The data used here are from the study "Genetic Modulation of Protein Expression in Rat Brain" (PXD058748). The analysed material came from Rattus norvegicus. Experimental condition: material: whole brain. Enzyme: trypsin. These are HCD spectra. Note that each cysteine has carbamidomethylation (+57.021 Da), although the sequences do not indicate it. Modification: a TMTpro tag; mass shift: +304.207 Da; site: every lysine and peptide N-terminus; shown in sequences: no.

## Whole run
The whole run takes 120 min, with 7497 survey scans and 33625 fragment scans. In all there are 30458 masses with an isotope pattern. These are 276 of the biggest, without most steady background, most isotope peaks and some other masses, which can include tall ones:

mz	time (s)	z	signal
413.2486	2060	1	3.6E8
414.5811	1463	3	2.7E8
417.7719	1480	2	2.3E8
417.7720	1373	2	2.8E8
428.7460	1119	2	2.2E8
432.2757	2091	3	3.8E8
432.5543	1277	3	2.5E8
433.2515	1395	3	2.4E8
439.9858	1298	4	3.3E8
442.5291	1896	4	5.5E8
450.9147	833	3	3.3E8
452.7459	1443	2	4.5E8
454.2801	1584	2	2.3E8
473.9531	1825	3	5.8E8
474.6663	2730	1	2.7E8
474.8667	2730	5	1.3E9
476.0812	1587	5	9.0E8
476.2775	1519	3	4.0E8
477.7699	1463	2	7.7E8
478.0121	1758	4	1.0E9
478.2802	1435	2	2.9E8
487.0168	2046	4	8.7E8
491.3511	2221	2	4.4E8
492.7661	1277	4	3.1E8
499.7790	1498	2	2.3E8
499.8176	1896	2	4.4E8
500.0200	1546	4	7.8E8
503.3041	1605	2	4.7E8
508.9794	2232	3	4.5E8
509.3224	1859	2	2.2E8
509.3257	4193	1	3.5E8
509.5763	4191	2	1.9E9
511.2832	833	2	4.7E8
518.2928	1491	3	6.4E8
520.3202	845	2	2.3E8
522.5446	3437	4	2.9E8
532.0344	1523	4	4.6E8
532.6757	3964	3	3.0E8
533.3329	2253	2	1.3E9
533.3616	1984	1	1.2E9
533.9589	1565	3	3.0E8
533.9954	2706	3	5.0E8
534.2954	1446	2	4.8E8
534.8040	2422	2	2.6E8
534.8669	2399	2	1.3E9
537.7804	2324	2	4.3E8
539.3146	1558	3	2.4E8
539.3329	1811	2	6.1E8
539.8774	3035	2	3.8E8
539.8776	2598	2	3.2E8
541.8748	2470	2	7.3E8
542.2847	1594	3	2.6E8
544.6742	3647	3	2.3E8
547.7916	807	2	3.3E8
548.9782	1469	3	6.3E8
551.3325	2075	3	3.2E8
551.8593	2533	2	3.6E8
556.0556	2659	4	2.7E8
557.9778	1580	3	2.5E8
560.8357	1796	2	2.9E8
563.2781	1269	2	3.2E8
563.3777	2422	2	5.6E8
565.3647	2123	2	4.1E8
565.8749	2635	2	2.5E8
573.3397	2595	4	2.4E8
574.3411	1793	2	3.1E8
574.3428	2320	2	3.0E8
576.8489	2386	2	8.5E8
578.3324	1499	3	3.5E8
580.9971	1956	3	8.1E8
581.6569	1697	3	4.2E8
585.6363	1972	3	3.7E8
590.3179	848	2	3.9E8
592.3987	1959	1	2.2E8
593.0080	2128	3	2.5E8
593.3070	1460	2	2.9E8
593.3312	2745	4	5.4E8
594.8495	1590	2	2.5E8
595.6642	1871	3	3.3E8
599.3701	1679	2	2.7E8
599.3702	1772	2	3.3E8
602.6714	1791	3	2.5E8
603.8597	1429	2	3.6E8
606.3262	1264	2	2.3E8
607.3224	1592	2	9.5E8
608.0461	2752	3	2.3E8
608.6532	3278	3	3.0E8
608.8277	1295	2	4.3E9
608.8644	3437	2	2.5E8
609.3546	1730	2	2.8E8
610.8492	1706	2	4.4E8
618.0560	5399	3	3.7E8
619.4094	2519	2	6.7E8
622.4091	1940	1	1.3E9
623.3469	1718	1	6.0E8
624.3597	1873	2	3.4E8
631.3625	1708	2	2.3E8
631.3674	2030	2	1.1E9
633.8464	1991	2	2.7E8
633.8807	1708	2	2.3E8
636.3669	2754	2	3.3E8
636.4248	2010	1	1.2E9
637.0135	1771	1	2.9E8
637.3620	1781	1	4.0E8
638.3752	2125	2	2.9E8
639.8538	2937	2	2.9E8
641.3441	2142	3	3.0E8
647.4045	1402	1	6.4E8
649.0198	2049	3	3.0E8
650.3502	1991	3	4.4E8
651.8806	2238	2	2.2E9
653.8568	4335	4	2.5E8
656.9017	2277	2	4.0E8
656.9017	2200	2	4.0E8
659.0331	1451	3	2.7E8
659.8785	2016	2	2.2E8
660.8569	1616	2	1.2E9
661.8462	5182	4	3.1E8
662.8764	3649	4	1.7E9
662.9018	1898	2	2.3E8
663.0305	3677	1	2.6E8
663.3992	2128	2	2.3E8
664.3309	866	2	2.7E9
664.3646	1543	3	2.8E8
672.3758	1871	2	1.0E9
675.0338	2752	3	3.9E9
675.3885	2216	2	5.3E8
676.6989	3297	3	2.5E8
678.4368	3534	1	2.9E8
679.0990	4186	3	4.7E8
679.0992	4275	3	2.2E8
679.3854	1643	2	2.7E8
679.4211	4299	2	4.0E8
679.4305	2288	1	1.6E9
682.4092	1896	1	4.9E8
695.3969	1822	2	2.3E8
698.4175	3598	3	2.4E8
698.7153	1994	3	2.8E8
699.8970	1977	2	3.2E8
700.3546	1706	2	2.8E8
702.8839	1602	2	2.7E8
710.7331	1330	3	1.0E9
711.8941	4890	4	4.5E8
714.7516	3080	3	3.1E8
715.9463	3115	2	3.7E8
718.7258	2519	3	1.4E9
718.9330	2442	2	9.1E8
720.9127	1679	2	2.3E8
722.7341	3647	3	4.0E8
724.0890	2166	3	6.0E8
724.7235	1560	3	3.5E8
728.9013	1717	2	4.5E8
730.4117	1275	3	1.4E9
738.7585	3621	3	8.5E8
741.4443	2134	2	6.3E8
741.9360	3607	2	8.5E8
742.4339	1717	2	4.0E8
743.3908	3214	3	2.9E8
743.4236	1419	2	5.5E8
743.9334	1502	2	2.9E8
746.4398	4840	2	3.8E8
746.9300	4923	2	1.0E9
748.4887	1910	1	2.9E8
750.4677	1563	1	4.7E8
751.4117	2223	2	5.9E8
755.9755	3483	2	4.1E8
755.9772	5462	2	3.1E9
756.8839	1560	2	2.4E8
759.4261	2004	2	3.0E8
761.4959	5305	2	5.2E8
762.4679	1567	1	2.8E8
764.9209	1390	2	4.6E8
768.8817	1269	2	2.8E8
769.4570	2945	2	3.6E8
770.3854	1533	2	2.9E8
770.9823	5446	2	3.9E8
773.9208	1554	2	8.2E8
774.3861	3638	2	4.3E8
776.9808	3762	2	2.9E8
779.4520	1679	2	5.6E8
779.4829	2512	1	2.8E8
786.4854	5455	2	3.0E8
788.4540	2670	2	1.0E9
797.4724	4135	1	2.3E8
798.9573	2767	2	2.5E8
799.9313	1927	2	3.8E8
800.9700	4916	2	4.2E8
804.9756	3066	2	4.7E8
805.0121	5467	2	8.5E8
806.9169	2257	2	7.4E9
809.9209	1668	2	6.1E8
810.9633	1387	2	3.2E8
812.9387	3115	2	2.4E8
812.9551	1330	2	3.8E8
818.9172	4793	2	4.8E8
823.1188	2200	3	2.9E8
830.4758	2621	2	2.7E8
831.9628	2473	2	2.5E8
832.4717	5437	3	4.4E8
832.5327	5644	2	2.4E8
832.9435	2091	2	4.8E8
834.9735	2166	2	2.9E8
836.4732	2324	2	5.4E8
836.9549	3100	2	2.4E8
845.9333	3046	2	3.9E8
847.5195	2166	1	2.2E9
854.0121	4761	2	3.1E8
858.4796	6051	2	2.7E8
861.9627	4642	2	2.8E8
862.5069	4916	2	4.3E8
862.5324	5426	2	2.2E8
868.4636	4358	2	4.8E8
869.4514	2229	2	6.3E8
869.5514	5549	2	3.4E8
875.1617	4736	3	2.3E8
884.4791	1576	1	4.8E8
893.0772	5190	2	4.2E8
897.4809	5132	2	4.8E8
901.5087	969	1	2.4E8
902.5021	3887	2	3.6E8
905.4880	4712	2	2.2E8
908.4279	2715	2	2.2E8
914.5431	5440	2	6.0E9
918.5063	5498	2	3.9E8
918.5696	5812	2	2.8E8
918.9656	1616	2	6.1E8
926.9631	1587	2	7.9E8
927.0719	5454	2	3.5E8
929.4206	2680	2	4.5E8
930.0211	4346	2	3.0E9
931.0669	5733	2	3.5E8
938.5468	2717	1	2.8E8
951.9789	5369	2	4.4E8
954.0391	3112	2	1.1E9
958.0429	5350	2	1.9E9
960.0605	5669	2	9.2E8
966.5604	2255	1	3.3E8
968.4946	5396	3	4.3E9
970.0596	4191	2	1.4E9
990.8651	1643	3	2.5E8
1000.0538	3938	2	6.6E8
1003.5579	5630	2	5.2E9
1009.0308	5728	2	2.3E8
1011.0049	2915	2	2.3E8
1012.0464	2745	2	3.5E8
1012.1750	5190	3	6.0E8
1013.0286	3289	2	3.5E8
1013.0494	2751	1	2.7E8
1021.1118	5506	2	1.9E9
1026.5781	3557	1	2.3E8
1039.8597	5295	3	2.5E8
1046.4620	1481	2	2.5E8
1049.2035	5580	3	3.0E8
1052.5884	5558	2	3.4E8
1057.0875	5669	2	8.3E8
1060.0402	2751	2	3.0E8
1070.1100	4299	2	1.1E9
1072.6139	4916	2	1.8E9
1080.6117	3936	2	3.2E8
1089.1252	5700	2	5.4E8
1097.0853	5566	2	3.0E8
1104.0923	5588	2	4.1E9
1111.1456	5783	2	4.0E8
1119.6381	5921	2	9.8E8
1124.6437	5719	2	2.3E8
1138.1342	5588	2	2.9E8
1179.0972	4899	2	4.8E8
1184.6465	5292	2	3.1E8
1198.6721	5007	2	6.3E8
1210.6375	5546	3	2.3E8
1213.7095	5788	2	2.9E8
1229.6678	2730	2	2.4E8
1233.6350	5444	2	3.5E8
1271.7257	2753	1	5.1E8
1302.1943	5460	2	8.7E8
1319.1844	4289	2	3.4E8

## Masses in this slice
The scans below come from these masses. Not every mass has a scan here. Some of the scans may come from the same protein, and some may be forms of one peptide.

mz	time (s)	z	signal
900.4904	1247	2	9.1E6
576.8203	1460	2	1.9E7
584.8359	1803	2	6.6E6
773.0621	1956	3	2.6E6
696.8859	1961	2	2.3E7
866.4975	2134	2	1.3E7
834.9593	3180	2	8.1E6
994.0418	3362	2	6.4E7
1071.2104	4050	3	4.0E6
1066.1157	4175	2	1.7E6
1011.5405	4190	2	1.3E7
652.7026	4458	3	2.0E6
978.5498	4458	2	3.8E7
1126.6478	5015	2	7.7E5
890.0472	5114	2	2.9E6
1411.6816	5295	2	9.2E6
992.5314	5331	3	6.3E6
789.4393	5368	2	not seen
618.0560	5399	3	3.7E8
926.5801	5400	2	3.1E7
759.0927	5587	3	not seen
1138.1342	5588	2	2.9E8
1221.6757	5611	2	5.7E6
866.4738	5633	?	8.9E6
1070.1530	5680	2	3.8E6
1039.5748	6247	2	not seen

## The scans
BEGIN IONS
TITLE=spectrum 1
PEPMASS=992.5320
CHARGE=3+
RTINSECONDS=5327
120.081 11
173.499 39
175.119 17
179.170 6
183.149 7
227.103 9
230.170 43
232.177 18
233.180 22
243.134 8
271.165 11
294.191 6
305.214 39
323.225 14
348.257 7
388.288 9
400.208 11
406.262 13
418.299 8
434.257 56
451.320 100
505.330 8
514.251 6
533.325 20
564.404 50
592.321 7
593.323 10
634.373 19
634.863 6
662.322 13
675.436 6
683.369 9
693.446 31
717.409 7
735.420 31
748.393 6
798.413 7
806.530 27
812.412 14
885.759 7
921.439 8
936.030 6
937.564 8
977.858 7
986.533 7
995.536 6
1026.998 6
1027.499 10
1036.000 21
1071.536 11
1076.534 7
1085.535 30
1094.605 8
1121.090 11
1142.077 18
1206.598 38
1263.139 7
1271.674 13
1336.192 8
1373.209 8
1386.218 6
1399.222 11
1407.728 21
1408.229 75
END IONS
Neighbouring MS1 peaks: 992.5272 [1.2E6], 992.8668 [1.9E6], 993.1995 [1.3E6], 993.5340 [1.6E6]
Peptide: EVTTPYVRDEELSCSVLELK 99%
Protein: Serine protease inhibitor A3L (Serpina3l, P05544) (or a close relative)
Fragment ions:
  451.320 y1
  564.404 y2
  693.446 y3
  806.530 y4
  1121.090 y16 2+
  1271.674 y19 2+
  434.257 b1
  533.325 b2
  634.373 b3
  735.420 b4
  995.536 b6
  1094.605 b7
  683.369 b9 2+
  812.412 b11 2+
  1036.000 b15 2+
  1085.535 b16 2+
  1142.077 b17 2+
  1206.598 b18 2+
  1263.139 b19 2+
  675.436 y3-H2O
  717.409 b4-H2O
  1026.998 b15-H2O 2+
  1076.534 b16-H2O 2+
  406.262 a1
  505.330 a2
  986.533 prec-H2O 3+
  243.134 internal EL
  305.214 whole tag
  1027.499 b15-H2O 2+ isotope

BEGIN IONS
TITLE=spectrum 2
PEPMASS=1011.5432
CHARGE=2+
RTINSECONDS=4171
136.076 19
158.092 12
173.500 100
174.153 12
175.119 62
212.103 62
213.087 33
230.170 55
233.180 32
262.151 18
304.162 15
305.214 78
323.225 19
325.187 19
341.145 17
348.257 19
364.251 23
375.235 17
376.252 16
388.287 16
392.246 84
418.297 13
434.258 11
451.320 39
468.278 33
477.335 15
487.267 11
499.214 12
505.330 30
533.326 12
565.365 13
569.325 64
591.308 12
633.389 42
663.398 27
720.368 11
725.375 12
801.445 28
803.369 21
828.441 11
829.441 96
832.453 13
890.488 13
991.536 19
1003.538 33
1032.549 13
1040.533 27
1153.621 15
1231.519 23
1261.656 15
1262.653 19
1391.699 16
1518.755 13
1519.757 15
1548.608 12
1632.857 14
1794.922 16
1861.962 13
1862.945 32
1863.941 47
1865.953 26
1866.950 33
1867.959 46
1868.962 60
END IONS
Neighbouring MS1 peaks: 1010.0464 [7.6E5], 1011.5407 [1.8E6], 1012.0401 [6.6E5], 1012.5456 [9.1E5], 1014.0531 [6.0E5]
Peptide: SLQEQTAQLQSELSR 99%
Protein: Nucleoprotein TPR (Tpr, F1MA98)
Fragment ions:
  175.119 y1
  262.151 y2
  375.235 y3
  591.308 y5
  832.453 y7
  392.246 b1
  505.330 b2
  633.389 b3
  890.488 b5
  991.536 b6
  158.092 y1-NH3
  364.251 a1
  477.335 a2
  305.214 whole tag

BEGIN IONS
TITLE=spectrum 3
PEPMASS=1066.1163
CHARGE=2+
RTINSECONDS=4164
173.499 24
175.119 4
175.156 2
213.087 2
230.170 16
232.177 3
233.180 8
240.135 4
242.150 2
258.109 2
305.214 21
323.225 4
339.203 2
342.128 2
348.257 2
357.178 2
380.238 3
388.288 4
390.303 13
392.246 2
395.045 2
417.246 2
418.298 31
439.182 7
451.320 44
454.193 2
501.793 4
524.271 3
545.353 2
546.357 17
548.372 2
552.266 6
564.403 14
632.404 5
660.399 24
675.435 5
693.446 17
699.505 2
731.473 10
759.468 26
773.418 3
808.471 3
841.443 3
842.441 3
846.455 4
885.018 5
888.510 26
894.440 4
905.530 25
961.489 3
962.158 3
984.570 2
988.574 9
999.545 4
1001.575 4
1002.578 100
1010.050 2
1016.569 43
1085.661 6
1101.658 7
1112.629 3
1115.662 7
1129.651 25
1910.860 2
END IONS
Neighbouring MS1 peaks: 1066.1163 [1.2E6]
Peptide: LQNVEQLPPDEIK 99%
Protein: Nucleoporin 205 (Nup205, A0A8I5ZJ67)
Fragment ions:
  451.320 y1
  564.403 y2
  693.446 y3
  808.471 y4
  905.530 y5
  1002.578 y6
  501.793 y6 2+
  1115.662 y7
  418.298 b1
  546.357 b2
  660.399 b3
  759.468 b4
  888.510 b5
  1016.569 b6
  1129.651 b7
  675.435 y3-H2O
  984.570 y6-H2O
  999.545 b6-NH3
  1112.629 b7-NH3
  390.303 a1
  632.404 a3
  731.473 a4
  988.574 a6
  1101.658 a7
  213.087 internal PD
  242.150 internal QL
  258.109 internal EQ
  339.203 internal QLP
  342.128 internal PDE
  357.178 internal VEQ
  439.182 internal PPDE
  552.266 internal PPDEI
  305.214 whole tag

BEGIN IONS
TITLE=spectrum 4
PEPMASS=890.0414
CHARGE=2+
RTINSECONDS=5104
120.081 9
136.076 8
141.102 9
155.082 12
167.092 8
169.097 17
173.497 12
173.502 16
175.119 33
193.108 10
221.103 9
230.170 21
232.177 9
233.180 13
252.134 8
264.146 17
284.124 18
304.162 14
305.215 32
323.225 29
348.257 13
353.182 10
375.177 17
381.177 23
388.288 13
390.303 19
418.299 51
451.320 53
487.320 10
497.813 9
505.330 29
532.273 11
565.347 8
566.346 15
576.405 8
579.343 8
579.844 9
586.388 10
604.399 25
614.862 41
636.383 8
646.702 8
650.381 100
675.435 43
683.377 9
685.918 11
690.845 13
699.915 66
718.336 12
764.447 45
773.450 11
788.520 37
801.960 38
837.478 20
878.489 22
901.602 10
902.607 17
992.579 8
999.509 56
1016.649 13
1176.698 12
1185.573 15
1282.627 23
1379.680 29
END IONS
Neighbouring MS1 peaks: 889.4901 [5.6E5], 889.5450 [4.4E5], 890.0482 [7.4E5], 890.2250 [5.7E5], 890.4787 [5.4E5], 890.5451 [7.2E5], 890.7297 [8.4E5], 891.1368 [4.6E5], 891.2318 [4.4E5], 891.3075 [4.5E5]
Peptide: LSVALINPTDK 90%
Protein: Protein 4.2 (Epb42, A6HPL9)
Fragment ions:
  451.320 y1
  566.346 y2
  764.447 y4
  878.489 y5
  418.299 b1
  505.330 b2
  604.399 b3
  675.435 b4
  788.520 b5
  901.602 b6
  579.343 y8-H2O 2+
  487.320 b2-H2O
  586.388 b3-H2O
  390.303 a1
  576.405 a3
  305.215 whole tag
  579.844 y8-H2O 2+ isotope

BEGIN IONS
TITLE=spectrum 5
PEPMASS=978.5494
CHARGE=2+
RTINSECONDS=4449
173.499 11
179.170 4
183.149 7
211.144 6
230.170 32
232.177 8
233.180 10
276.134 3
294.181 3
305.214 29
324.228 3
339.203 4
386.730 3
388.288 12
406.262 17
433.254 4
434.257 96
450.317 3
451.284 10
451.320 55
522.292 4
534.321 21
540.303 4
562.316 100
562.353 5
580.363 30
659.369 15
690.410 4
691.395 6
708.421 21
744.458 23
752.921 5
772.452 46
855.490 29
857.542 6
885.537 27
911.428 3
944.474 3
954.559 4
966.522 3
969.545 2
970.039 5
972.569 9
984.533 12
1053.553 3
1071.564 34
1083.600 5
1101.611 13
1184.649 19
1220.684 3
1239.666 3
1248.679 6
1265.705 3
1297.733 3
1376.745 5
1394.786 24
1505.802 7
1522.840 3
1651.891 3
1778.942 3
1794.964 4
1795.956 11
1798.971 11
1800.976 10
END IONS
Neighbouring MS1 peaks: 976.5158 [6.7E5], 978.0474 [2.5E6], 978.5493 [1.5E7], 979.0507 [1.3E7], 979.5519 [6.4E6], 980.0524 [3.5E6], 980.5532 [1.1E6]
Peptide: EQPILSEFQEK 99%
Protein: Serine protease inhibitor A3L (Serpina3l, P05544) (or a close relative)
Fragment ions:
  451.320 y1
  580.363 y2
  708.421 y3
  855.490 y4
  984.533 y5
  1071.564 y6
  1184.649 y7
  1297.733 y8
  1394.786 y9
  1522.840 y10
  434.257 b1
  562.316 b2
  659.369 b3
  772.452 b4
  885.537 b5
  972.569 b6
  1101.611 b7
  1248.679 b8
  1376.745 b9
  562.353 y2-H2O
  690.410 y3-H2O
  691.395 y3-NH3
  966.522 y5-H2O
  1053.553 y6-H2O
  752.921 y10-H2O 2+
  954.559 b6-H2O
  1083.600 b7-H2O
  406.262 a1
  534.321 a2
  744.458 a4
  857.542 a5
  1220.684 a8
  969.545 prec-H2O 2+
  970.039 prec-NH3 2+
  183.149 internal PI-CO
  211.144 internal PI
  276.134 internal FQ
  324.228 internal PIL
  339.203 internal QPI
  540.303 internal PILSE
  305.214 whole tag

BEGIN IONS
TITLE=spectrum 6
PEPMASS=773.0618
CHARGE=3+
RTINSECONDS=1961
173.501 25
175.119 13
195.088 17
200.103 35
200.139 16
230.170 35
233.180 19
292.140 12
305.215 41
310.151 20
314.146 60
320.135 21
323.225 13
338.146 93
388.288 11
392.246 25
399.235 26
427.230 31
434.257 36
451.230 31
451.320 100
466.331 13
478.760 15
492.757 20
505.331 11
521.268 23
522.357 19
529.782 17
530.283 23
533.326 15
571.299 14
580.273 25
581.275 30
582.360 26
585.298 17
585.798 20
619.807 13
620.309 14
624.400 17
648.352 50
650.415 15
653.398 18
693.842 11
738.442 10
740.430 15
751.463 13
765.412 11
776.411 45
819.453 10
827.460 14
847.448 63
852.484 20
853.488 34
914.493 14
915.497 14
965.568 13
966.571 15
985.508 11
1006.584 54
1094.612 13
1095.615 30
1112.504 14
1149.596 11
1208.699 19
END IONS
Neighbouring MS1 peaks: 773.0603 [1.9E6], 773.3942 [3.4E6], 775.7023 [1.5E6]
Peptide: EVDQAHGQSFSSSAMK 99%
Protein: Transmembrane protein 201 (Tmem201, D3ZBW3)
Fragment ions:
  451.320 y1
  582.360 y2
  653.398 y3
  740.430 y4
  827.460 y5
  914.493 y6
  434.257 b1
  533.326 b2
  648.352 b3
  776.411 b4
  847.448 b5
  492.757 b6 2+
  521.268 b7 2+
  585.298 b8 2+
  619.807 b9-H2O 2+
  505.331 a2
  819.453 a5
  305.215 whole tag
  585.798 b8 2+ isotope
  620.309 b9-H2O 2+ isotope
  915.497 y6 isotope

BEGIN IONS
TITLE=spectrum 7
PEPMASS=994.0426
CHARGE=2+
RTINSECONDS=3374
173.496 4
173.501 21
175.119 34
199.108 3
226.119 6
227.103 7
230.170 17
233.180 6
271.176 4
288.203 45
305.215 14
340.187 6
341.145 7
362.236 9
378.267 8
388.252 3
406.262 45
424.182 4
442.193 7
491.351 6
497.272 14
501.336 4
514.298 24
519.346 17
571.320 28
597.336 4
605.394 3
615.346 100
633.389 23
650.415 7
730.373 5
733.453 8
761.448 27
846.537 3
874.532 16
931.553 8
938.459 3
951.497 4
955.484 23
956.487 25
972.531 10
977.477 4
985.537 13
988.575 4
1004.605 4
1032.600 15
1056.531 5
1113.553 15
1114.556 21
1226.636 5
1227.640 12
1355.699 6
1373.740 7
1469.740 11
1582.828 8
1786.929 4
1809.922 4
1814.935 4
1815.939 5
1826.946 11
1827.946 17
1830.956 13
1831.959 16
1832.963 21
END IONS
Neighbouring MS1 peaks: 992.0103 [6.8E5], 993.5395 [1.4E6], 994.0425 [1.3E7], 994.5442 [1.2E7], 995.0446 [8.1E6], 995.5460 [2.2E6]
Peptide: TLNQLGTPQDTPELR 99%
Protein: Syntaxin-7 (Stx7, O70257)
Fragment ions:
  175.119 y1
  288.203 y2
  514.298 y4
  615.346 y5
  730.373 y6
  955.484 y8
  1056.531 y9
  1113.553 y10
  1226.636 y11
  406.262 b1
  519.346 b2
  633.389 b3
  761.448 b4
  874.532 b5
  931.553 b6
  1032.600 b7
  271.176 y2-NH3
  497.272 y4-NH3
  597.336 y5-H2O
  938.459 y8-NH3
  501.336 b2-H2O
  378.267 a1
  491.351 a2
  605.394 a3
  733.453 a4
  846.537 a5
  1004.605 a7
  985.537 prec-NH3 2+
  199.108 internal TP
  226.119 internal PQ
  227.103 internal PE
  340.187 internal PEL
  341.145 internal PQD
  442.193 internal TPQD
  305.215 whole tag
  956.487 y8 isotope

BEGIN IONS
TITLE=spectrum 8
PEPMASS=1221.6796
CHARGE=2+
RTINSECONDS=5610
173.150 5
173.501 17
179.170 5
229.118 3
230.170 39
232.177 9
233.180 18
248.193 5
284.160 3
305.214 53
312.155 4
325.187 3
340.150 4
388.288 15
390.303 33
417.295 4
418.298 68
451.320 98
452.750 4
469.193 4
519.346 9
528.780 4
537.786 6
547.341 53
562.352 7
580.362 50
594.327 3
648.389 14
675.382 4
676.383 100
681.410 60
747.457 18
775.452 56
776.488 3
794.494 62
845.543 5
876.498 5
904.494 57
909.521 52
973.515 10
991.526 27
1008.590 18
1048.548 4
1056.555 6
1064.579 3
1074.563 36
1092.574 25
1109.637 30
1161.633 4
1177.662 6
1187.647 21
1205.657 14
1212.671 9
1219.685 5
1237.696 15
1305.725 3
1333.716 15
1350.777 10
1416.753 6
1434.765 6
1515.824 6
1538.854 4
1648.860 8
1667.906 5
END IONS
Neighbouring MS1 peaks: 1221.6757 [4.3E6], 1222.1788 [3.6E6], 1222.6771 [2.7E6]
Peptide: LEEVESTLQTVDLTEK 99%
Protein: Breast carcinoma-amplified sequence 1 homolog (Bcas1, Q3ZB98)
Fragment ions:
  451.320 y1
  580.362 y2
  681.410 y3
  794.494 y4
  909.521 y5
  1008.590 y6
  1109.637 y7
  1237.696 y8
  1350.777 y9
  1538.854 y11
  1667.906 y12
  418.298 b1
  547.341 b2
  676.383 b3
  775.452 b4
  904.494 b5
  991.526 b6
  1092.574 b7
  1205.657 b8
  1333.716 b9
  1434.765 b10
  1648.860 b12
  562.352 y2-H2O
  776.488 y4-H2O
  1219.685 y8-H2O
  973.515 b6-H2O
  1074.563 b7-H2O
  1187.647 b8-H2O
  1416.753 b10-H2O
  1515.824 b11-H2O
  390.303 a1
  519.346 a2
  648.389 a3
  747.457 a4
  876.498 a5
  1064.579 a7
  1177.662 a8
  1305.725 a9
  1212.671 prec-H2O 2+
  229.118 internal EV
  305.214 whole tag

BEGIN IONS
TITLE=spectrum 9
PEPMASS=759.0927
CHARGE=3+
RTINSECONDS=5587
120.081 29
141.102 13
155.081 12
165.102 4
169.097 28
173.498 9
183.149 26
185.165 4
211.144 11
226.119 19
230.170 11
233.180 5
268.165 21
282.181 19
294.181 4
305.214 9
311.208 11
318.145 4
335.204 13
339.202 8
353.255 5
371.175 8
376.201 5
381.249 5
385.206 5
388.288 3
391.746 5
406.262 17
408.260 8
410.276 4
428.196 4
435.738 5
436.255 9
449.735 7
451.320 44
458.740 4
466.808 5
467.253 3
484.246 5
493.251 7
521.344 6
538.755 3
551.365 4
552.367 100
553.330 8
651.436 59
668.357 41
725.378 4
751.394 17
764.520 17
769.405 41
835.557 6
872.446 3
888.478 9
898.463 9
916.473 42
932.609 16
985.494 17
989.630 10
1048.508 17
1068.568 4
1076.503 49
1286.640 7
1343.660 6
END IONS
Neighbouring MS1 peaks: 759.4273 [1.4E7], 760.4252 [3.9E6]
Peptide: TFDTFCPLGPALVTK 99%
Protein: Oxaloacetate tautomerase Fahd2a, mitochondrial (Fahd2a, B2RYW9)
Fragment ions:
  451.320 y1
  552.367 y2
  651.436 y3
  764.520 y4
  835.557 y5
  932.609 y6
  466.808 y6 2+
  989.630 y7
  406.262 b1
  553.330 b2
  668.357 b3
  769.405 b4
  916.473 b5
  1076.503 b6
  1286.640 b8
  1343.660 b9
  751.394 b4-H2O
  898.463 b5-H2O
  888.478 a5
  1048.508 a6
  141.102 internal PA-CO
  155.081 internal GP
  169.097 internal PA
  183.149 internal PL-CO
  211.144 internal PL
  226.119 internal GPA
  268.165 internal PLG
  282.181 internal PAL
  339.202 internal LGPA
  371.175 internal CPL
  381.249 internal PALV
  428.196 internal CPLG
  436.255 internal PLGPA
  120.081 imm(F)
  305.214 whole tag

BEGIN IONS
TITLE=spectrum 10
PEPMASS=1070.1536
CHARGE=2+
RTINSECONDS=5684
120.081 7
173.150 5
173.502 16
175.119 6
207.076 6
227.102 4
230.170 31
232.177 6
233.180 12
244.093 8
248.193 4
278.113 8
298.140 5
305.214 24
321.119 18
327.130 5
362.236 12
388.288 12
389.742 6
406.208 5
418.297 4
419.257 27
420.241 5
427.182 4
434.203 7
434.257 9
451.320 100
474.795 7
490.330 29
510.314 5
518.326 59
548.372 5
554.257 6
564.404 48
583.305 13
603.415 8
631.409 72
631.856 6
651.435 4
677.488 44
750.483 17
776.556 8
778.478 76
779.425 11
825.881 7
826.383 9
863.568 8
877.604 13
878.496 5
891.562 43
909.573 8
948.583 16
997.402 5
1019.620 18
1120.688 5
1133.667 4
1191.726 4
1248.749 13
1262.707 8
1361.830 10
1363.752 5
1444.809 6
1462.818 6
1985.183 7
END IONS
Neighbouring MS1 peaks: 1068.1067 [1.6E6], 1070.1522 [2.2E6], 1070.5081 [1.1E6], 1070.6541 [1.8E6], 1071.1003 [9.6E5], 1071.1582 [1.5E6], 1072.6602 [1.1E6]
Peptide: GGVLFIGANETVLLK 99%
Protein: Mannose-6-phosphate isomerase (Mpi, Q68FX1)
Fragment ions:
  451.320 y1
  564.404 y2
  677.488 y3
  776.556 y4
  877.604 y5
  1120.688 y7
  1191.726 y8
  1248.749 y9
  1361.830 y10
  362.236 b1
  419.257 b2
  518.326 b3
  631.409 b4
  778.478 b5
  891.562 b6
  948.583 b7
  1019.620 b8
  1133.667 b9
  1262.707 b10
  1363.752 b11
  1462.818 b12
  1444.809 b12-H2O
  490.330 a3
  603.415 a4
  750.483 a5
  863.568 a6
  244.093 internal NE
  120.081 imm(F)
  305.214 whole tag

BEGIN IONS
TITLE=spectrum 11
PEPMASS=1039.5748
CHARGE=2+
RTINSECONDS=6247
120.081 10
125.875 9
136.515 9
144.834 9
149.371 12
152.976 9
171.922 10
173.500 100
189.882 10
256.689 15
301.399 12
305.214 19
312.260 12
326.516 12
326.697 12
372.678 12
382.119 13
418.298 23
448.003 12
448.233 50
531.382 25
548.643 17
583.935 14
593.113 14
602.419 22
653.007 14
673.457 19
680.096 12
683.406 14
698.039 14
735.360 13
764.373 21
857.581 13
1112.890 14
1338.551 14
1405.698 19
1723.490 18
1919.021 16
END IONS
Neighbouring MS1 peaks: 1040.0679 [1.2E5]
Peptide: ILAAAIEVLSTEDCIR 90%
Protein: Probable proline--tRNA ligase, mitochondrial (Pars2, Q5M7W7)
Fragment ions:
  448.233 y3
  1405.698 y12
  418.298 b1
  531.382 b2
  602.419 b3
  673.457 b4
  857.581 b6
  305.214 whole tag

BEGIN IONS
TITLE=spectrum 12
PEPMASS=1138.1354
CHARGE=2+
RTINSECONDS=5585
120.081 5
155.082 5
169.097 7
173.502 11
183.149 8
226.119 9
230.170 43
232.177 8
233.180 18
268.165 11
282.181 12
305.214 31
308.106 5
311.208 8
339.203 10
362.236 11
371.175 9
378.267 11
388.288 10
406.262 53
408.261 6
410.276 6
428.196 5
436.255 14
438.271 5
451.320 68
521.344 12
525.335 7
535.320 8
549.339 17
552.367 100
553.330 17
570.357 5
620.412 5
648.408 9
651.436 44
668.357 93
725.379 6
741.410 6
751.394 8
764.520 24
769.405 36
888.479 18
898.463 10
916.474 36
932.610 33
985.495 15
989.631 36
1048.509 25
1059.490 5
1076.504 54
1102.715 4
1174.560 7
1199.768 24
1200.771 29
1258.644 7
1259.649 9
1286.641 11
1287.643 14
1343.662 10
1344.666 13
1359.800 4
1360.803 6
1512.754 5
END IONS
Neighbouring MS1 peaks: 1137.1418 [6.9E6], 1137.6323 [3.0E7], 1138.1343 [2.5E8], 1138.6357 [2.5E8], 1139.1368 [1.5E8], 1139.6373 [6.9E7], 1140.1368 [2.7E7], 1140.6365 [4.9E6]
The same neutral mass as scan 9, at another charge and at about the same time. Recurring here: scan 9's b8, b9, y1, y2, y3, y4, y6 and y7.
Peptide: TFDTFCPLGPALVTK 99%
Protein: Oxaloacetate tautomerase Fahd2a, mitochondrial (Fahd2a, B2RYW9)
Fragment ions:
  451.320 y1
  552.367 y2
  651.436 y3
  764.520 y4
  932.610 y6
  989.631 y7
  1102.715 y8
  1199.768 y9
  1359.800 y10
  406.262 b1
  553.330 b2
  668.357 b3
  769.405 b4
  916.474 b5
  1076.504 b6
  1286.641 b8
  1343.662 b9
  535.320 b2-H2O
  751.394 b4-H2O
  898.463 b5-H2O
  378.267 a1
  525.335 a2
  741.410 a4
  888.479 a5
  1048.509 a6
  1258.644 a8
  155.082 internal GP
  169.097 internal PA
  226.119 internal GPA
  268.165 internal PLG
  282.181 internal PAL
  308.106 internal FC
  339.203 internal LGPA
  371.175 internal CPL
  428.196 internal CPLG
  436.255 internal PLGPA
  549.339 internal PLGPAL
  120.081 imm(F)
  305.214 whole tag
  1200.771 y9 isotope
  1259.649 a8 isotope
  1287.643 b8 isotope
  1344.666 b9 isotope
  1360.803 y10 isotope

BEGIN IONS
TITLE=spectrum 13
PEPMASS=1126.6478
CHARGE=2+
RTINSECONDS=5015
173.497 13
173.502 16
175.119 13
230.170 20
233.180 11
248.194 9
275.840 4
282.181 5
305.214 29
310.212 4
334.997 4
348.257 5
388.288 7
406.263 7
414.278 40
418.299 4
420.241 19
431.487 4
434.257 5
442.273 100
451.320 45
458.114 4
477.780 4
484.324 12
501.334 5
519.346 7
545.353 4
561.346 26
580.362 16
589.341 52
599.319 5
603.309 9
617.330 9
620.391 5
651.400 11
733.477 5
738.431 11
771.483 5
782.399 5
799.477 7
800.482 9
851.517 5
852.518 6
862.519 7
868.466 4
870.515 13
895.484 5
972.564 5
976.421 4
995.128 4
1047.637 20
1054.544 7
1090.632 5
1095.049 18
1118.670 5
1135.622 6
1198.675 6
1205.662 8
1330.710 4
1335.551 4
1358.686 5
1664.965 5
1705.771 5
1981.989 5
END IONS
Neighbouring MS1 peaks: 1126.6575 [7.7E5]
Peptide: TITLEVEPRDTIEK 85%
Protein: a variant or close relative of Ubiquitin-ribosomal protein eL40 fusion protein (Uba52, P62986)
Fragment ions:
  451.320 y1
  580.362 y2
  406.263 b1
  519.346 b2
  620.391 b3
  733.477 b4
  862.519 b5
  1090.632 b7
  501.334 b2-H2O
  305.214 whole tag

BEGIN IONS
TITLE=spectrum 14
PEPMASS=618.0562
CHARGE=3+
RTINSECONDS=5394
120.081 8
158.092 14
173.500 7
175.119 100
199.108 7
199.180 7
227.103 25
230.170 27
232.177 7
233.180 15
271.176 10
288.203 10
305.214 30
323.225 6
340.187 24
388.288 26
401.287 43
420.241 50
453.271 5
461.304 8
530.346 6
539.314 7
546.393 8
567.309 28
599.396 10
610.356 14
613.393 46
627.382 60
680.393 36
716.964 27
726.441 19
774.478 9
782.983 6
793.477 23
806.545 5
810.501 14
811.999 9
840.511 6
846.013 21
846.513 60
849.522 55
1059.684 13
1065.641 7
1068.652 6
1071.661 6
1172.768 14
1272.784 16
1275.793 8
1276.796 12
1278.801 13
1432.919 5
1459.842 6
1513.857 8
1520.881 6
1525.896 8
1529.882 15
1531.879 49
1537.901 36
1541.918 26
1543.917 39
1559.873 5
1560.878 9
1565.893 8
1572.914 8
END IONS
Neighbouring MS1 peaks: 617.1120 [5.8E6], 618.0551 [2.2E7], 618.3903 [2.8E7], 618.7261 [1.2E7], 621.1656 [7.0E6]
Peptide: DFLLKPELLR 99%
Protein: ATP-dependent RNA helicase DDX39A (Ddx39a, Q5U216) (or a close relative)
Fragment ions:
  175.119 y1
  288.203 y2
  401.287 y3
  627.382 y5
  1059.684 y6
  530.346 y6 2+
  1172.768 y7
  1432.919 y9
  716.964 y9 2+
  420.241 b1
  567.309 b2
  680.393 b3
  793.477 b4
  613.393 b5 2+
  726.441 b7 2+
  782.983 b8 2+
  158.092 y1-NH3
  271.176 y2-NH3
  610.356 y5-NH3
  539.314 a2
  199.108 internal PE-CO
  227.103 internal PE
  340.187 internal PEL
  453.271 internal PELL
  546.393 internal LK
  806.545 internal FLLK
  120.081 imm(F)
  305.214 whole tag

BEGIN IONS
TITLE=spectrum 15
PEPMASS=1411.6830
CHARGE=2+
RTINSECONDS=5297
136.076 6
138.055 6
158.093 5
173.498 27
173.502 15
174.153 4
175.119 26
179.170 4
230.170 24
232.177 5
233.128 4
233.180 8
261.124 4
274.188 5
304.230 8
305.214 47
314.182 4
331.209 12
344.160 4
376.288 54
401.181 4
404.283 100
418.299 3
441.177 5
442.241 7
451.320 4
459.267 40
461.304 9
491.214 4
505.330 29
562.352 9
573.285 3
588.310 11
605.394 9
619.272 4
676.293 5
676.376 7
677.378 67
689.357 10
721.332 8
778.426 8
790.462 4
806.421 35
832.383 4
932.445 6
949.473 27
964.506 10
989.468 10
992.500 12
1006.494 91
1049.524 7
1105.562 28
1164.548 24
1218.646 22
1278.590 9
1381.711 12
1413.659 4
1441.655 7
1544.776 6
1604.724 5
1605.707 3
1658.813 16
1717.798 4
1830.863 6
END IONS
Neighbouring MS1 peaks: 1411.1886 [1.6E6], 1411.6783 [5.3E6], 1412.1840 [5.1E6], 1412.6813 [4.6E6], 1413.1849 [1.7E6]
Peptide: VTGDEWGDNYYLVGPYTEQGVR 99%
Protein: Glycogen [starch] synthase, muscle (Gys1, A2RRU1)
Fragment ions:
  175.119 y1
  274.188 y2
  331.209 y3
  459.267 y4
  588.310 y5
  689.357 y6
  949.473 y8
  1006.494 y9
  1105.562 y10
  1218.646 y11
  1381.711 y12
  1544.776 y13
  1658.813 y14
  1830.863 y16
  404.283 b1
  505.330 b2
  562.352 b3
  677.378 b4
  806.421 b5
  992.500 b6
  1049.524 b7
  1164.548 b8
  1278.590 b9
  1441.655 b10
  1604.724 b11
  1717.798 b12
  158.093 y1-NH3
  314.182 y3-NH3
  442.241 y4-NH3
  932.445 y8-NH3
  989.468 y9-NH3
  376.288 a1
  778.426 a5
  964.506 a6
  1413.659 a10
  233.128 internal PY-CO
  261.124 internal PY
  441.177 internal NYY
  491.214 internal PYTE
  619.272 internal PYTEQ
  676.293 internal PYTEQG
  136.076 imm(Y)
  305.214 whole tag

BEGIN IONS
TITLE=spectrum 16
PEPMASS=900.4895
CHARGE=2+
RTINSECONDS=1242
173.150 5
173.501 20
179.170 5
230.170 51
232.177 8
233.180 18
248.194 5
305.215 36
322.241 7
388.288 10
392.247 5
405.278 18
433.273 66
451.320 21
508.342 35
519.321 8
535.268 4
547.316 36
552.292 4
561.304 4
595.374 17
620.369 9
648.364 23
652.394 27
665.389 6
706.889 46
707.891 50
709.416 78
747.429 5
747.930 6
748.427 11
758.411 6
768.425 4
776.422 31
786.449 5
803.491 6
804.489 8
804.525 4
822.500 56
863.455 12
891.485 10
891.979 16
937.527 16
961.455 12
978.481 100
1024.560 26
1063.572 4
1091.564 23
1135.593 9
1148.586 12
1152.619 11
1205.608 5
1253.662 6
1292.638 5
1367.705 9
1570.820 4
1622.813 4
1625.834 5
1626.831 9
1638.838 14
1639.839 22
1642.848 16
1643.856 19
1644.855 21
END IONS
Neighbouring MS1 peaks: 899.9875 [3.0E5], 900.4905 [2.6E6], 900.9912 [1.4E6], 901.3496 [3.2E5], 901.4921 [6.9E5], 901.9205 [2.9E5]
Peptide: QNTQSDIGGSGK 99%
Protein: Signal-induced proliferation-associated 1-like protein 1 (Sipa1l1, O35412)
Fragment ions:
  451.320 y1
  508.342 y2
  595.374 y3
  652.394 y4
  709.416 y5
  822.500 y6
  937.527 y7
  1024.560 y8
  1152.619 y9
  1253.662 y10
  1367.705 y11
  433.273 b1
  547.316 b2
  648.364 b3
  776.422 b4
  863.455 b5
  978.481 b6
  1091.564 b7
  1148.586 b8
  1205.608 b9
  1292.638 b10
  804.489 y6-H2O
  1135.593 y9-NH3
  758.411 b4-H2O
  961.455 b6-NH3
  405.278 a1
  519.321 a2
  620.369 a3
  748.427 a4
  1063.572 a7
  891.485 prec-H2O 2+
  891.979 prec-NH3 2+
  305.215 whole tag

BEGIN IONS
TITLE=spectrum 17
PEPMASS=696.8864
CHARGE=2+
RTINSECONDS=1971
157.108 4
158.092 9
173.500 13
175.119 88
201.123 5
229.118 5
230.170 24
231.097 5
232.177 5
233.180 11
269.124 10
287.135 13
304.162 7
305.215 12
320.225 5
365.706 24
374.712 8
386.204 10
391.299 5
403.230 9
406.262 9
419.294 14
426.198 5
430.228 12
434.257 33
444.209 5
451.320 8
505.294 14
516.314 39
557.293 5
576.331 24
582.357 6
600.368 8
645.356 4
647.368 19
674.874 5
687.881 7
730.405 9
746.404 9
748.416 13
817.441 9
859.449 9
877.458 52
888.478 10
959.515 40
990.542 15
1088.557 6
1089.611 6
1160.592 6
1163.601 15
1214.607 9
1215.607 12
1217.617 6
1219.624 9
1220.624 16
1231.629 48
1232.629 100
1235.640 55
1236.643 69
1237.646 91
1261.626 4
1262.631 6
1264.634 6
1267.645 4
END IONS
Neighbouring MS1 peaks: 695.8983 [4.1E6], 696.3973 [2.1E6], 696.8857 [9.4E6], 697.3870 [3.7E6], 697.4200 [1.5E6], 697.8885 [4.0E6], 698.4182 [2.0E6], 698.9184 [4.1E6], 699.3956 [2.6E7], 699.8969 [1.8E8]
Peptide: EAAATEIVER 99%
Protein: Probable proline--tRNA ligase, mitochondrial (Pars2, Q5M7W7)
Fragment ions:
  175.119 y1
  304.162 y2
  403.230 y3
  516.314 y4
  645.356 y5
  746.404 y6
  817.441 y7
  888.478 y8
  959.515 y9
  434.257 b1
  505.294 b2
  576.331 b3
  647.368 b4
  748.416 b5
  877.458 b6
  990.542 b7
  1089.611 b8
  157.108 y1-H2O
  158.092 y1-NH3
  287.135 y2-NH3
  386.204 y3-NH3
  730.405 b5-H2O
  859.449 b6-H2O
  406.262 a1
  687.881 prec-H2O 2+
  201.123 internal VE-CO
  229.118 internal VE
  231.097 internal TE
  305.215 whole tag

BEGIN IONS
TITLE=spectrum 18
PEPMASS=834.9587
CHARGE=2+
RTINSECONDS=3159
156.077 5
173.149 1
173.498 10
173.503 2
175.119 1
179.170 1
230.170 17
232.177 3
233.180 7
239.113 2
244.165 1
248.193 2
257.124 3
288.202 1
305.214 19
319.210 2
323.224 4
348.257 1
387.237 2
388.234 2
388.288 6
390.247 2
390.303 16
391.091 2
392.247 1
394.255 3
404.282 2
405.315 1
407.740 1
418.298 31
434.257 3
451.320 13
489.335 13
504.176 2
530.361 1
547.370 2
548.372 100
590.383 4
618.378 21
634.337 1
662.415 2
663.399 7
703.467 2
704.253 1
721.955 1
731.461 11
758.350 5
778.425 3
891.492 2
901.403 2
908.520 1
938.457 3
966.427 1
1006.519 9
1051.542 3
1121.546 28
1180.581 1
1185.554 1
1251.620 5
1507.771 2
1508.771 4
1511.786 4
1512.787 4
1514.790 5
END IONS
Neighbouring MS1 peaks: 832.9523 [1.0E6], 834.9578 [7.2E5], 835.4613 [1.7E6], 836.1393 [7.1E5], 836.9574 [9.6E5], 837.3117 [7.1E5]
Peptide: IAELCDDPK 99%
Protein: Vinculin (Vcl, P85972)
Fragment ions:
  451.320 y1
  548.372 y2
  663.399 y3
  778.425 y4
  938.457 y5
  1051.542 y6
  1180.581 y7
  1251.620 y8
  418.298 b1
  489.335 b2
  618.378 b3
  731.461 b4
  891.492 b5
  1006.519 b6
  1121.546 b7
  530.361 y2-H2O
  390.303 a1
  590.383 a3
  703.467 a4
  391.091 internal CDD
  504.176 internal LCDD
  305.214 whole tag

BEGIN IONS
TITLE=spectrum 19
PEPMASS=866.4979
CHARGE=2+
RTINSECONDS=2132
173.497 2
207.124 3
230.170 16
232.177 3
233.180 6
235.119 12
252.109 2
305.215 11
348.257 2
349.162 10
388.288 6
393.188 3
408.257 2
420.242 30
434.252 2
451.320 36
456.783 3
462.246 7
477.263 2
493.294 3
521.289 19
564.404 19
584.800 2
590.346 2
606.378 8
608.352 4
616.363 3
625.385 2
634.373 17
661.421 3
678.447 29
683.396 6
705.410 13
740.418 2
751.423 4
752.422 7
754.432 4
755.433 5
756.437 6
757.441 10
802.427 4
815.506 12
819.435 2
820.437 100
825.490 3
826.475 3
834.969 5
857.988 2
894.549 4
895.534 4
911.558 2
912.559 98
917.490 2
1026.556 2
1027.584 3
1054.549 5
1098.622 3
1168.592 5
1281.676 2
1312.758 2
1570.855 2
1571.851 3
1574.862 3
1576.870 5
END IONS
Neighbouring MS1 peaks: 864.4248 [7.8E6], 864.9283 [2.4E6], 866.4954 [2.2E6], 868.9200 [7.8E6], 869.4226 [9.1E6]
Peptide: DTIADPHNLK 99%
Protein: Oxaloacetate tautomerase Fahd2a, mitochondrial (Fahd2a, B2RYW9)
Fragment ions:
  451.320 y1
  564.404 y2
  678.447 y3
  815.506 y4
  912.559 y5
  456.783 y5 2+
  1027.584 y6
  1098.622 y7
  1312.758 y9
  420.242 b1
  521.289 b2
  634.373 b3
  705.410 b4
  820.437 b5
  917.490 b6
  1054.549 b7
  1168.592 b8
  584.800 b8 2+
  1281.676 b9
  661.421 y3-NH3
  895.534 y5-NH3
  616.363 b3-H2O
  802.427 b5-H2O
  493.294 a2
  606.378 a3
  1026.556 a7
  857.988 prec-NH3 2+
  207.124 internal PH-CO
  235.119 internal PH
  252.109 internal HN
  349.162 internal PHN
  462.246 internal PHNL
  305.215 whole tag

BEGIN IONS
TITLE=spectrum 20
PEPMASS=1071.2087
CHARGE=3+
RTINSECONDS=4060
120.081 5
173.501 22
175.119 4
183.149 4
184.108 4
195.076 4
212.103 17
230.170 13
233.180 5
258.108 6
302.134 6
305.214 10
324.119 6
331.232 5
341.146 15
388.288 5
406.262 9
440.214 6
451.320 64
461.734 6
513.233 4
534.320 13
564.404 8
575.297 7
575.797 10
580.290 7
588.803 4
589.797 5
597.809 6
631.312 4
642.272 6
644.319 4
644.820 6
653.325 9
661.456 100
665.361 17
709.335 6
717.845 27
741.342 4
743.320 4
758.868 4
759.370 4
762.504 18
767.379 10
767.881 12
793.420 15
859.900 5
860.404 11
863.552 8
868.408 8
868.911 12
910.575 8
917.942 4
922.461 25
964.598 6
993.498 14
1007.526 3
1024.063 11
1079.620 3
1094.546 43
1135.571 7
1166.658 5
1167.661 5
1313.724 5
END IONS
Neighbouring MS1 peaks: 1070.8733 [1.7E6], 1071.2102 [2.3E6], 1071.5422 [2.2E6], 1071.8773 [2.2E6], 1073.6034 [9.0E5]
Peptide: TQMQEAM(+15.99)TQEVSDVFSDTTTPIK 98%
Protein: Vinculin (Vcl, P85972)
Fragment ions:
  451.320 y1
  564.404 y2
  661.456 y3
  331.232 y3 2+
  762.504 y4
  863.552 y5
  964.598 y6
  1079.620 y7
  1166.658 y8
  1313.724 y9
  406.262 b1
  534.320 b2
  665.361 b3
  793.420 b4
  922.461 b5
  993.498 b6
  258.108 internal QE
  302.134 internal VSD
  120.081 imm(F)
  305.214 whole tag
  1167.661 y8 isotope

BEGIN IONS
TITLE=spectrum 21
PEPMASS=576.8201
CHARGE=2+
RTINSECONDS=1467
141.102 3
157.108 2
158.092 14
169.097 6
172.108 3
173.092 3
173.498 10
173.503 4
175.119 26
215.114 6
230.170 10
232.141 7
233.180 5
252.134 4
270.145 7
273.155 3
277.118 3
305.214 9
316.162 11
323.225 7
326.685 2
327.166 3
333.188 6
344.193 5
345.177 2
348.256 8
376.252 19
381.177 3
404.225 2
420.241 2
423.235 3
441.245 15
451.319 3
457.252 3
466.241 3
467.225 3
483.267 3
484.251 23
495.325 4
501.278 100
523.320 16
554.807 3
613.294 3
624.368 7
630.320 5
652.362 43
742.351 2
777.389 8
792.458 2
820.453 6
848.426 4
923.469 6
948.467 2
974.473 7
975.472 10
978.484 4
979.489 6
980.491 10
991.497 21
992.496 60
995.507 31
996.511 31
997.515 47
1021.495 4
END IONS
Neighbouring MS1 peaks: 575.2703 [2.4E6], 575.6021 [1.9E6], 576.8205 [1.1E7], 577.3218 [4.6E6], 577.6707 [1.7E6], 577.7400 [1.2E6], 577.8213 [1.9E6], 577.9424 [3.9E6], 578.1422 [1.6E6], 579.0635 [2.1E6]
Peptide: AFEPATGR 99%
Protein: 4-trimethylaminobutyraldehyde dehydrogenase (Aldh9a1, Q9JLJ3)
Fragment ions:
  175.119 y1
  232.141 y2
  333.188 y3
  404.225 y4
  501.278 y5
  630.320 y6
  777.389 y7
  376.252 b1
  523.320 b2
  652.362 b3
  820.453 b5
  157.108 y1-H2O
  158.092 y1-NH3
  215.114 y2-NH3
  316.162 y3-NH3
  483.267 y5-H2O
  484.251 y5-NH3
  613.294 y6-NH3
  348.256 a1
  495.325 a2
  624.368 a3
  792.458 a5
  141.102 internal PA-CO
  169.097 internal PA
  173.092 internal AT
  252.134 internal PAT-H2O
  270.145 internal PAT
  277.118 internal FE
  327.166 internal PATG
  305.214 whole tag

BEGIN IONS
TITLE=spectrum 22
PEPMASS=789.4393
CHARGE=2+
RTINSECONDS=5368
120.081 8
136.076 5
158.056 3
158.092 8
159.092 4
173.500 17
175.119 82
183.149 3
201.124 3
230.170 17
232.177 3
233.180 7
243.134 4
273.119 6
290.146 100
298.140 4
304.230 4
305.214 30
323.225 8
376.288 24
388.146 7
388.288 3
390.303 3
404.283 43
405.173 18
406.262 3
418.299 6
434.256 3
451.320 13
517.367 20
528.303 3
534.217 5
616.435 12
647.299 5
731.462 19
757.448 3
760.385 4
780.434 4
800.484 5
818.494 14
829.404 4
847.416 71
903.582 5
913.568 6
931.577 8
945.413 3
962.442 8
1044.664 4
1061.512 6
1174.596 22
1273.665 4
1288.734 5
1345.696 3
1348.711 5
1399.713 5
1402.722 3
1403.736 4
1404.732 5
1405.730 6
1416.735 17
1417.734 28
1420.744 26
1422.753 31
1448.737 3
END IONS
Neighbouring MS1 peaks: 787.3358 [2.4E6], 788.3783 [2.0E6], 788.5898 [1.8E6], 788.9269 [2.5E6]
Peptide: VLVDSLLEDDR 99%
Protein: Nucleoporin 205 (Nup205, A0A8I5ZJ67)
Fragment ions:
  175.119 y1
  290.146 y2
  405.173 y3
  534.217 y4
  647.299 y5
  760.385 y6
  847.416 y7
  962.442 y8
  1061.512 y9
  1174.596 y10
  404.283 b1
  517.367 b2
  616.435 b3
  731.462 b4
  818.494 b5
  931.577 b6
  1044.664 b7
  1288.734 b9
  158.092 y1-NH3
  273.119 y2-NH3
  388.146 y3-NH3
  829.404 y7-H2O
  945.413 y8-NH3
  800.484 b5-H2O
  913.568 b6-H2O
  376.288 a1
  903.582 a6
  780.434 prec-H2O 2+
  201.124 internal SL
  243.134 internal LE
  305.214 whole tag

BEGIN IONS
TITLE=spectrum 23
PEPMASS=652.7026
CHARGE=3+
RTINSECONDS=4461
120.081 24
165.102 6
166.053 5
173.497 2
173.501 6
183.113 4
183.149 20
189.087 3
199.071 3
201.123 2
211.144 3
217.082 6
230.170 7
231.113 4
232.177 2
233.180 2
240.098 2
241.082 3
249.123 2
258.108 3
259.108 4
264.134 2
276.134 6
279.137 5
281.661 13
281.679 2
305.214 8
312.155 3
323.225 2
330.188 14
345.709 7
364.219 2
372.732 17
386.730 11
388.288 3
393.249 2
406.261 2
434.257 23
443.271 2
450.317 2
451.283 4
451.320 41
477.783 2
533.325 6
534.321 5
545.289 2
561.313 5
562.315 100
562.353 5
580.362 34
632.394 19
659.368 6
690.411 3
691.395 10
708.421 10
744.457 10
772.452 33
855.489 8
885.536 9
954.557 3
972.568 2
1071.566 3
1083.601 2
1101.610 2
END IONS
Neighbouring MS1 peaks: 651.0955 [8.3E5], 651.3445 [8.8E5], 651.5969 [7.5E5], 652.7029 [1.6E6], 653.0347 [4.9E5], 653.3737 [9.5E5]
Same neutral mass as scan 5, in a different charge state and at about the same time. The peaks in common include that scan's b5, b6, b7, y1, y2, y3, y4 and y6.
Peptide: EQPILSEFQEK 99%
Protein: Serine protease inhibitor A3L (Serpina3l, P05544) (or a close relative)
Fragment ions:
  451.320 y1
  580.362 y2
  708.421 y3
  855.489 y4
  1071.566 y6
  434.257 b1
  562.315 b2
  659.368 b3
  772.452 b4
  885.536 b5
  972.568 b6
  1101.610 b7
  562.353 y2-H2O
  281.679 y2-H2O 2+
  690.411 y3-H2O
  691.395 y3-NH3
  345.709 y3-H2O 2+
  545.289 b2-NH3
  954.557 b6-H2O
  1083.601 b7-H2O
  406.261 a1
  534.321 a2
  744.457 a4
  183.113 internal LS-H2O
  183.149 internal PI-CO
  189.087 internal SE-CO
  199.071 internal SE-H2O
  201.123 internal LS
  211.144 internal PI
  217.082 internal SE
  240.098 internal QE-H2O
  258.108 internal QE
  276.134 internal FQ
  120.081 imm(F)
  305.214 whole tag

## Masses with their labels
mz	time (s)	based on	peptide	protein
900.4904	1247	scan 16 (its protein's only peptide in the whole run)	QNTQSDIGGSGK	Sipa1l1 (rests on one peptide)
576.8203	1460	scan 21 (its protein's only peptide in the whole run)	AFEPATGR	Aldh9a1 (rests on one peptide)
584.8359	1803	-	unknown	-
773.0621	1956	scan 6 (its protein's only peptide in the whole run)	EVDQAHGQSFSSSAMK	Tmem201 (rests on one peptide)
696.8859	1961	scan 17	EAAATEIVER	Pars2
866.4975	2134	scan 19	DTIADPHNLK	Fahd2a
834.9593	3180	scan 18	IAELCDDPK	Vcl
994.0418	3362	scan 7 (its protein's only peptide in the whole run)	TLNQLGTPQDTPELR	Stx7 (rests on one peptide)
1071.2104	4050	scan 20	TQMQEAM(+15.99)TQEVSDVFSDTTTPIK	Vcl
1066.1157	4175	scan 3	LQNVEQLPPDEIK	Nup205
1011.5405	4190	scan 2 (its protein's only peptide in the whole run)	SLQEQTAQLQSELSR	Tpr (rests on one peptide)
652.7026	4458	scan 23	EQPILSEFQEK	Serpina3l (or a close relative)
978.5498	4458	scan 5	EQPILSEFQEK	Serpina3l (or a close relative)
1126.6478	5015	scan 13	TITLEVEPRDTIEK	a variant or close relative of Uba52
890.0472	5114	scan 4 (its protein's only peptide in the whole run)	LSVALINPTDK	Epb42 (rests on one peptide)
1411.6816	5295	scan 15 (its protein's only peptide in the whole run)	VTGDEWGDNYYLVGPYTEQGVR	Gys1 (rests on one peptide)
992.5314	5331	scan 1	EVTTPYVRDEELSCSVLELK	Serpina3l (or a close relative)
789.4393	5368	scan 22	VLVDSLLEDDR	Nup205
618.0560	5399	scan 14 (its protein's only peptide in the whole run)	DFLLKPELLR	Ddx39a (or a close relative) (rests on one peptide)
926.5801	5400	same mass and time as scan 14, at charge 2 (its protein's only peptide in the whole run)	DFLLKPELLR	Ddx39a (or a close relative) (rests on one peptide)
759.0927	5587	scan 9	TFDTFCPLGPALVTK	Fahd2a
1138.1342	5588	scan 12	TFDTFCPLGPALVTK	Fahd2a
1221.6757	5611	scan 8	LEEVESTLQTVDLTEK	Bcas1
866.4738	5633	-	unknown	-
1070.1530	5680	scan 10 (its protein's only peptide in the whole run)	GGVLFIGANETVLLK	Mpi (rests on one peptide)
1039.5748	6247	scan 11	ILAAAIEVLSTEDCIR	Pars2

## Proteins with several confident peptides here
- Scans 1, 5 and 23: 2 peptides of Serine protease inhibitor A3L (Serpina3l, P05544). These scans cover residues 142-152 and 244-263 of its 413 residues. Each could also come from a close relative.
- Scans 3 and 22: 2 peptides of Nucleoporin 205 (Nup205, A0A8I5ZJ67). These scans cover residues 1565-1575 and 1881-1893 of its 2049 residues.
- Scans 9, 12 and 19: 2 peptides of Oxaloacetate tautomerase Fahd2a, mitochondrial (Fahd2a, B2RYW9). These scans cover residues 209-233 of its 313 residues.
- Scans 11 and 17: 2 peptides of Probable proline--tRNA ligase, mitochondrial (Pars2, Q5M7W7). These scans cover residues 347-362 and 383-392 of its 475 residues.
- Scans 18 and 20: 2 peptides of Vinculin (Vcl, P85972). These scans cover residues 418-426 and 585-607 of its 1066 residues.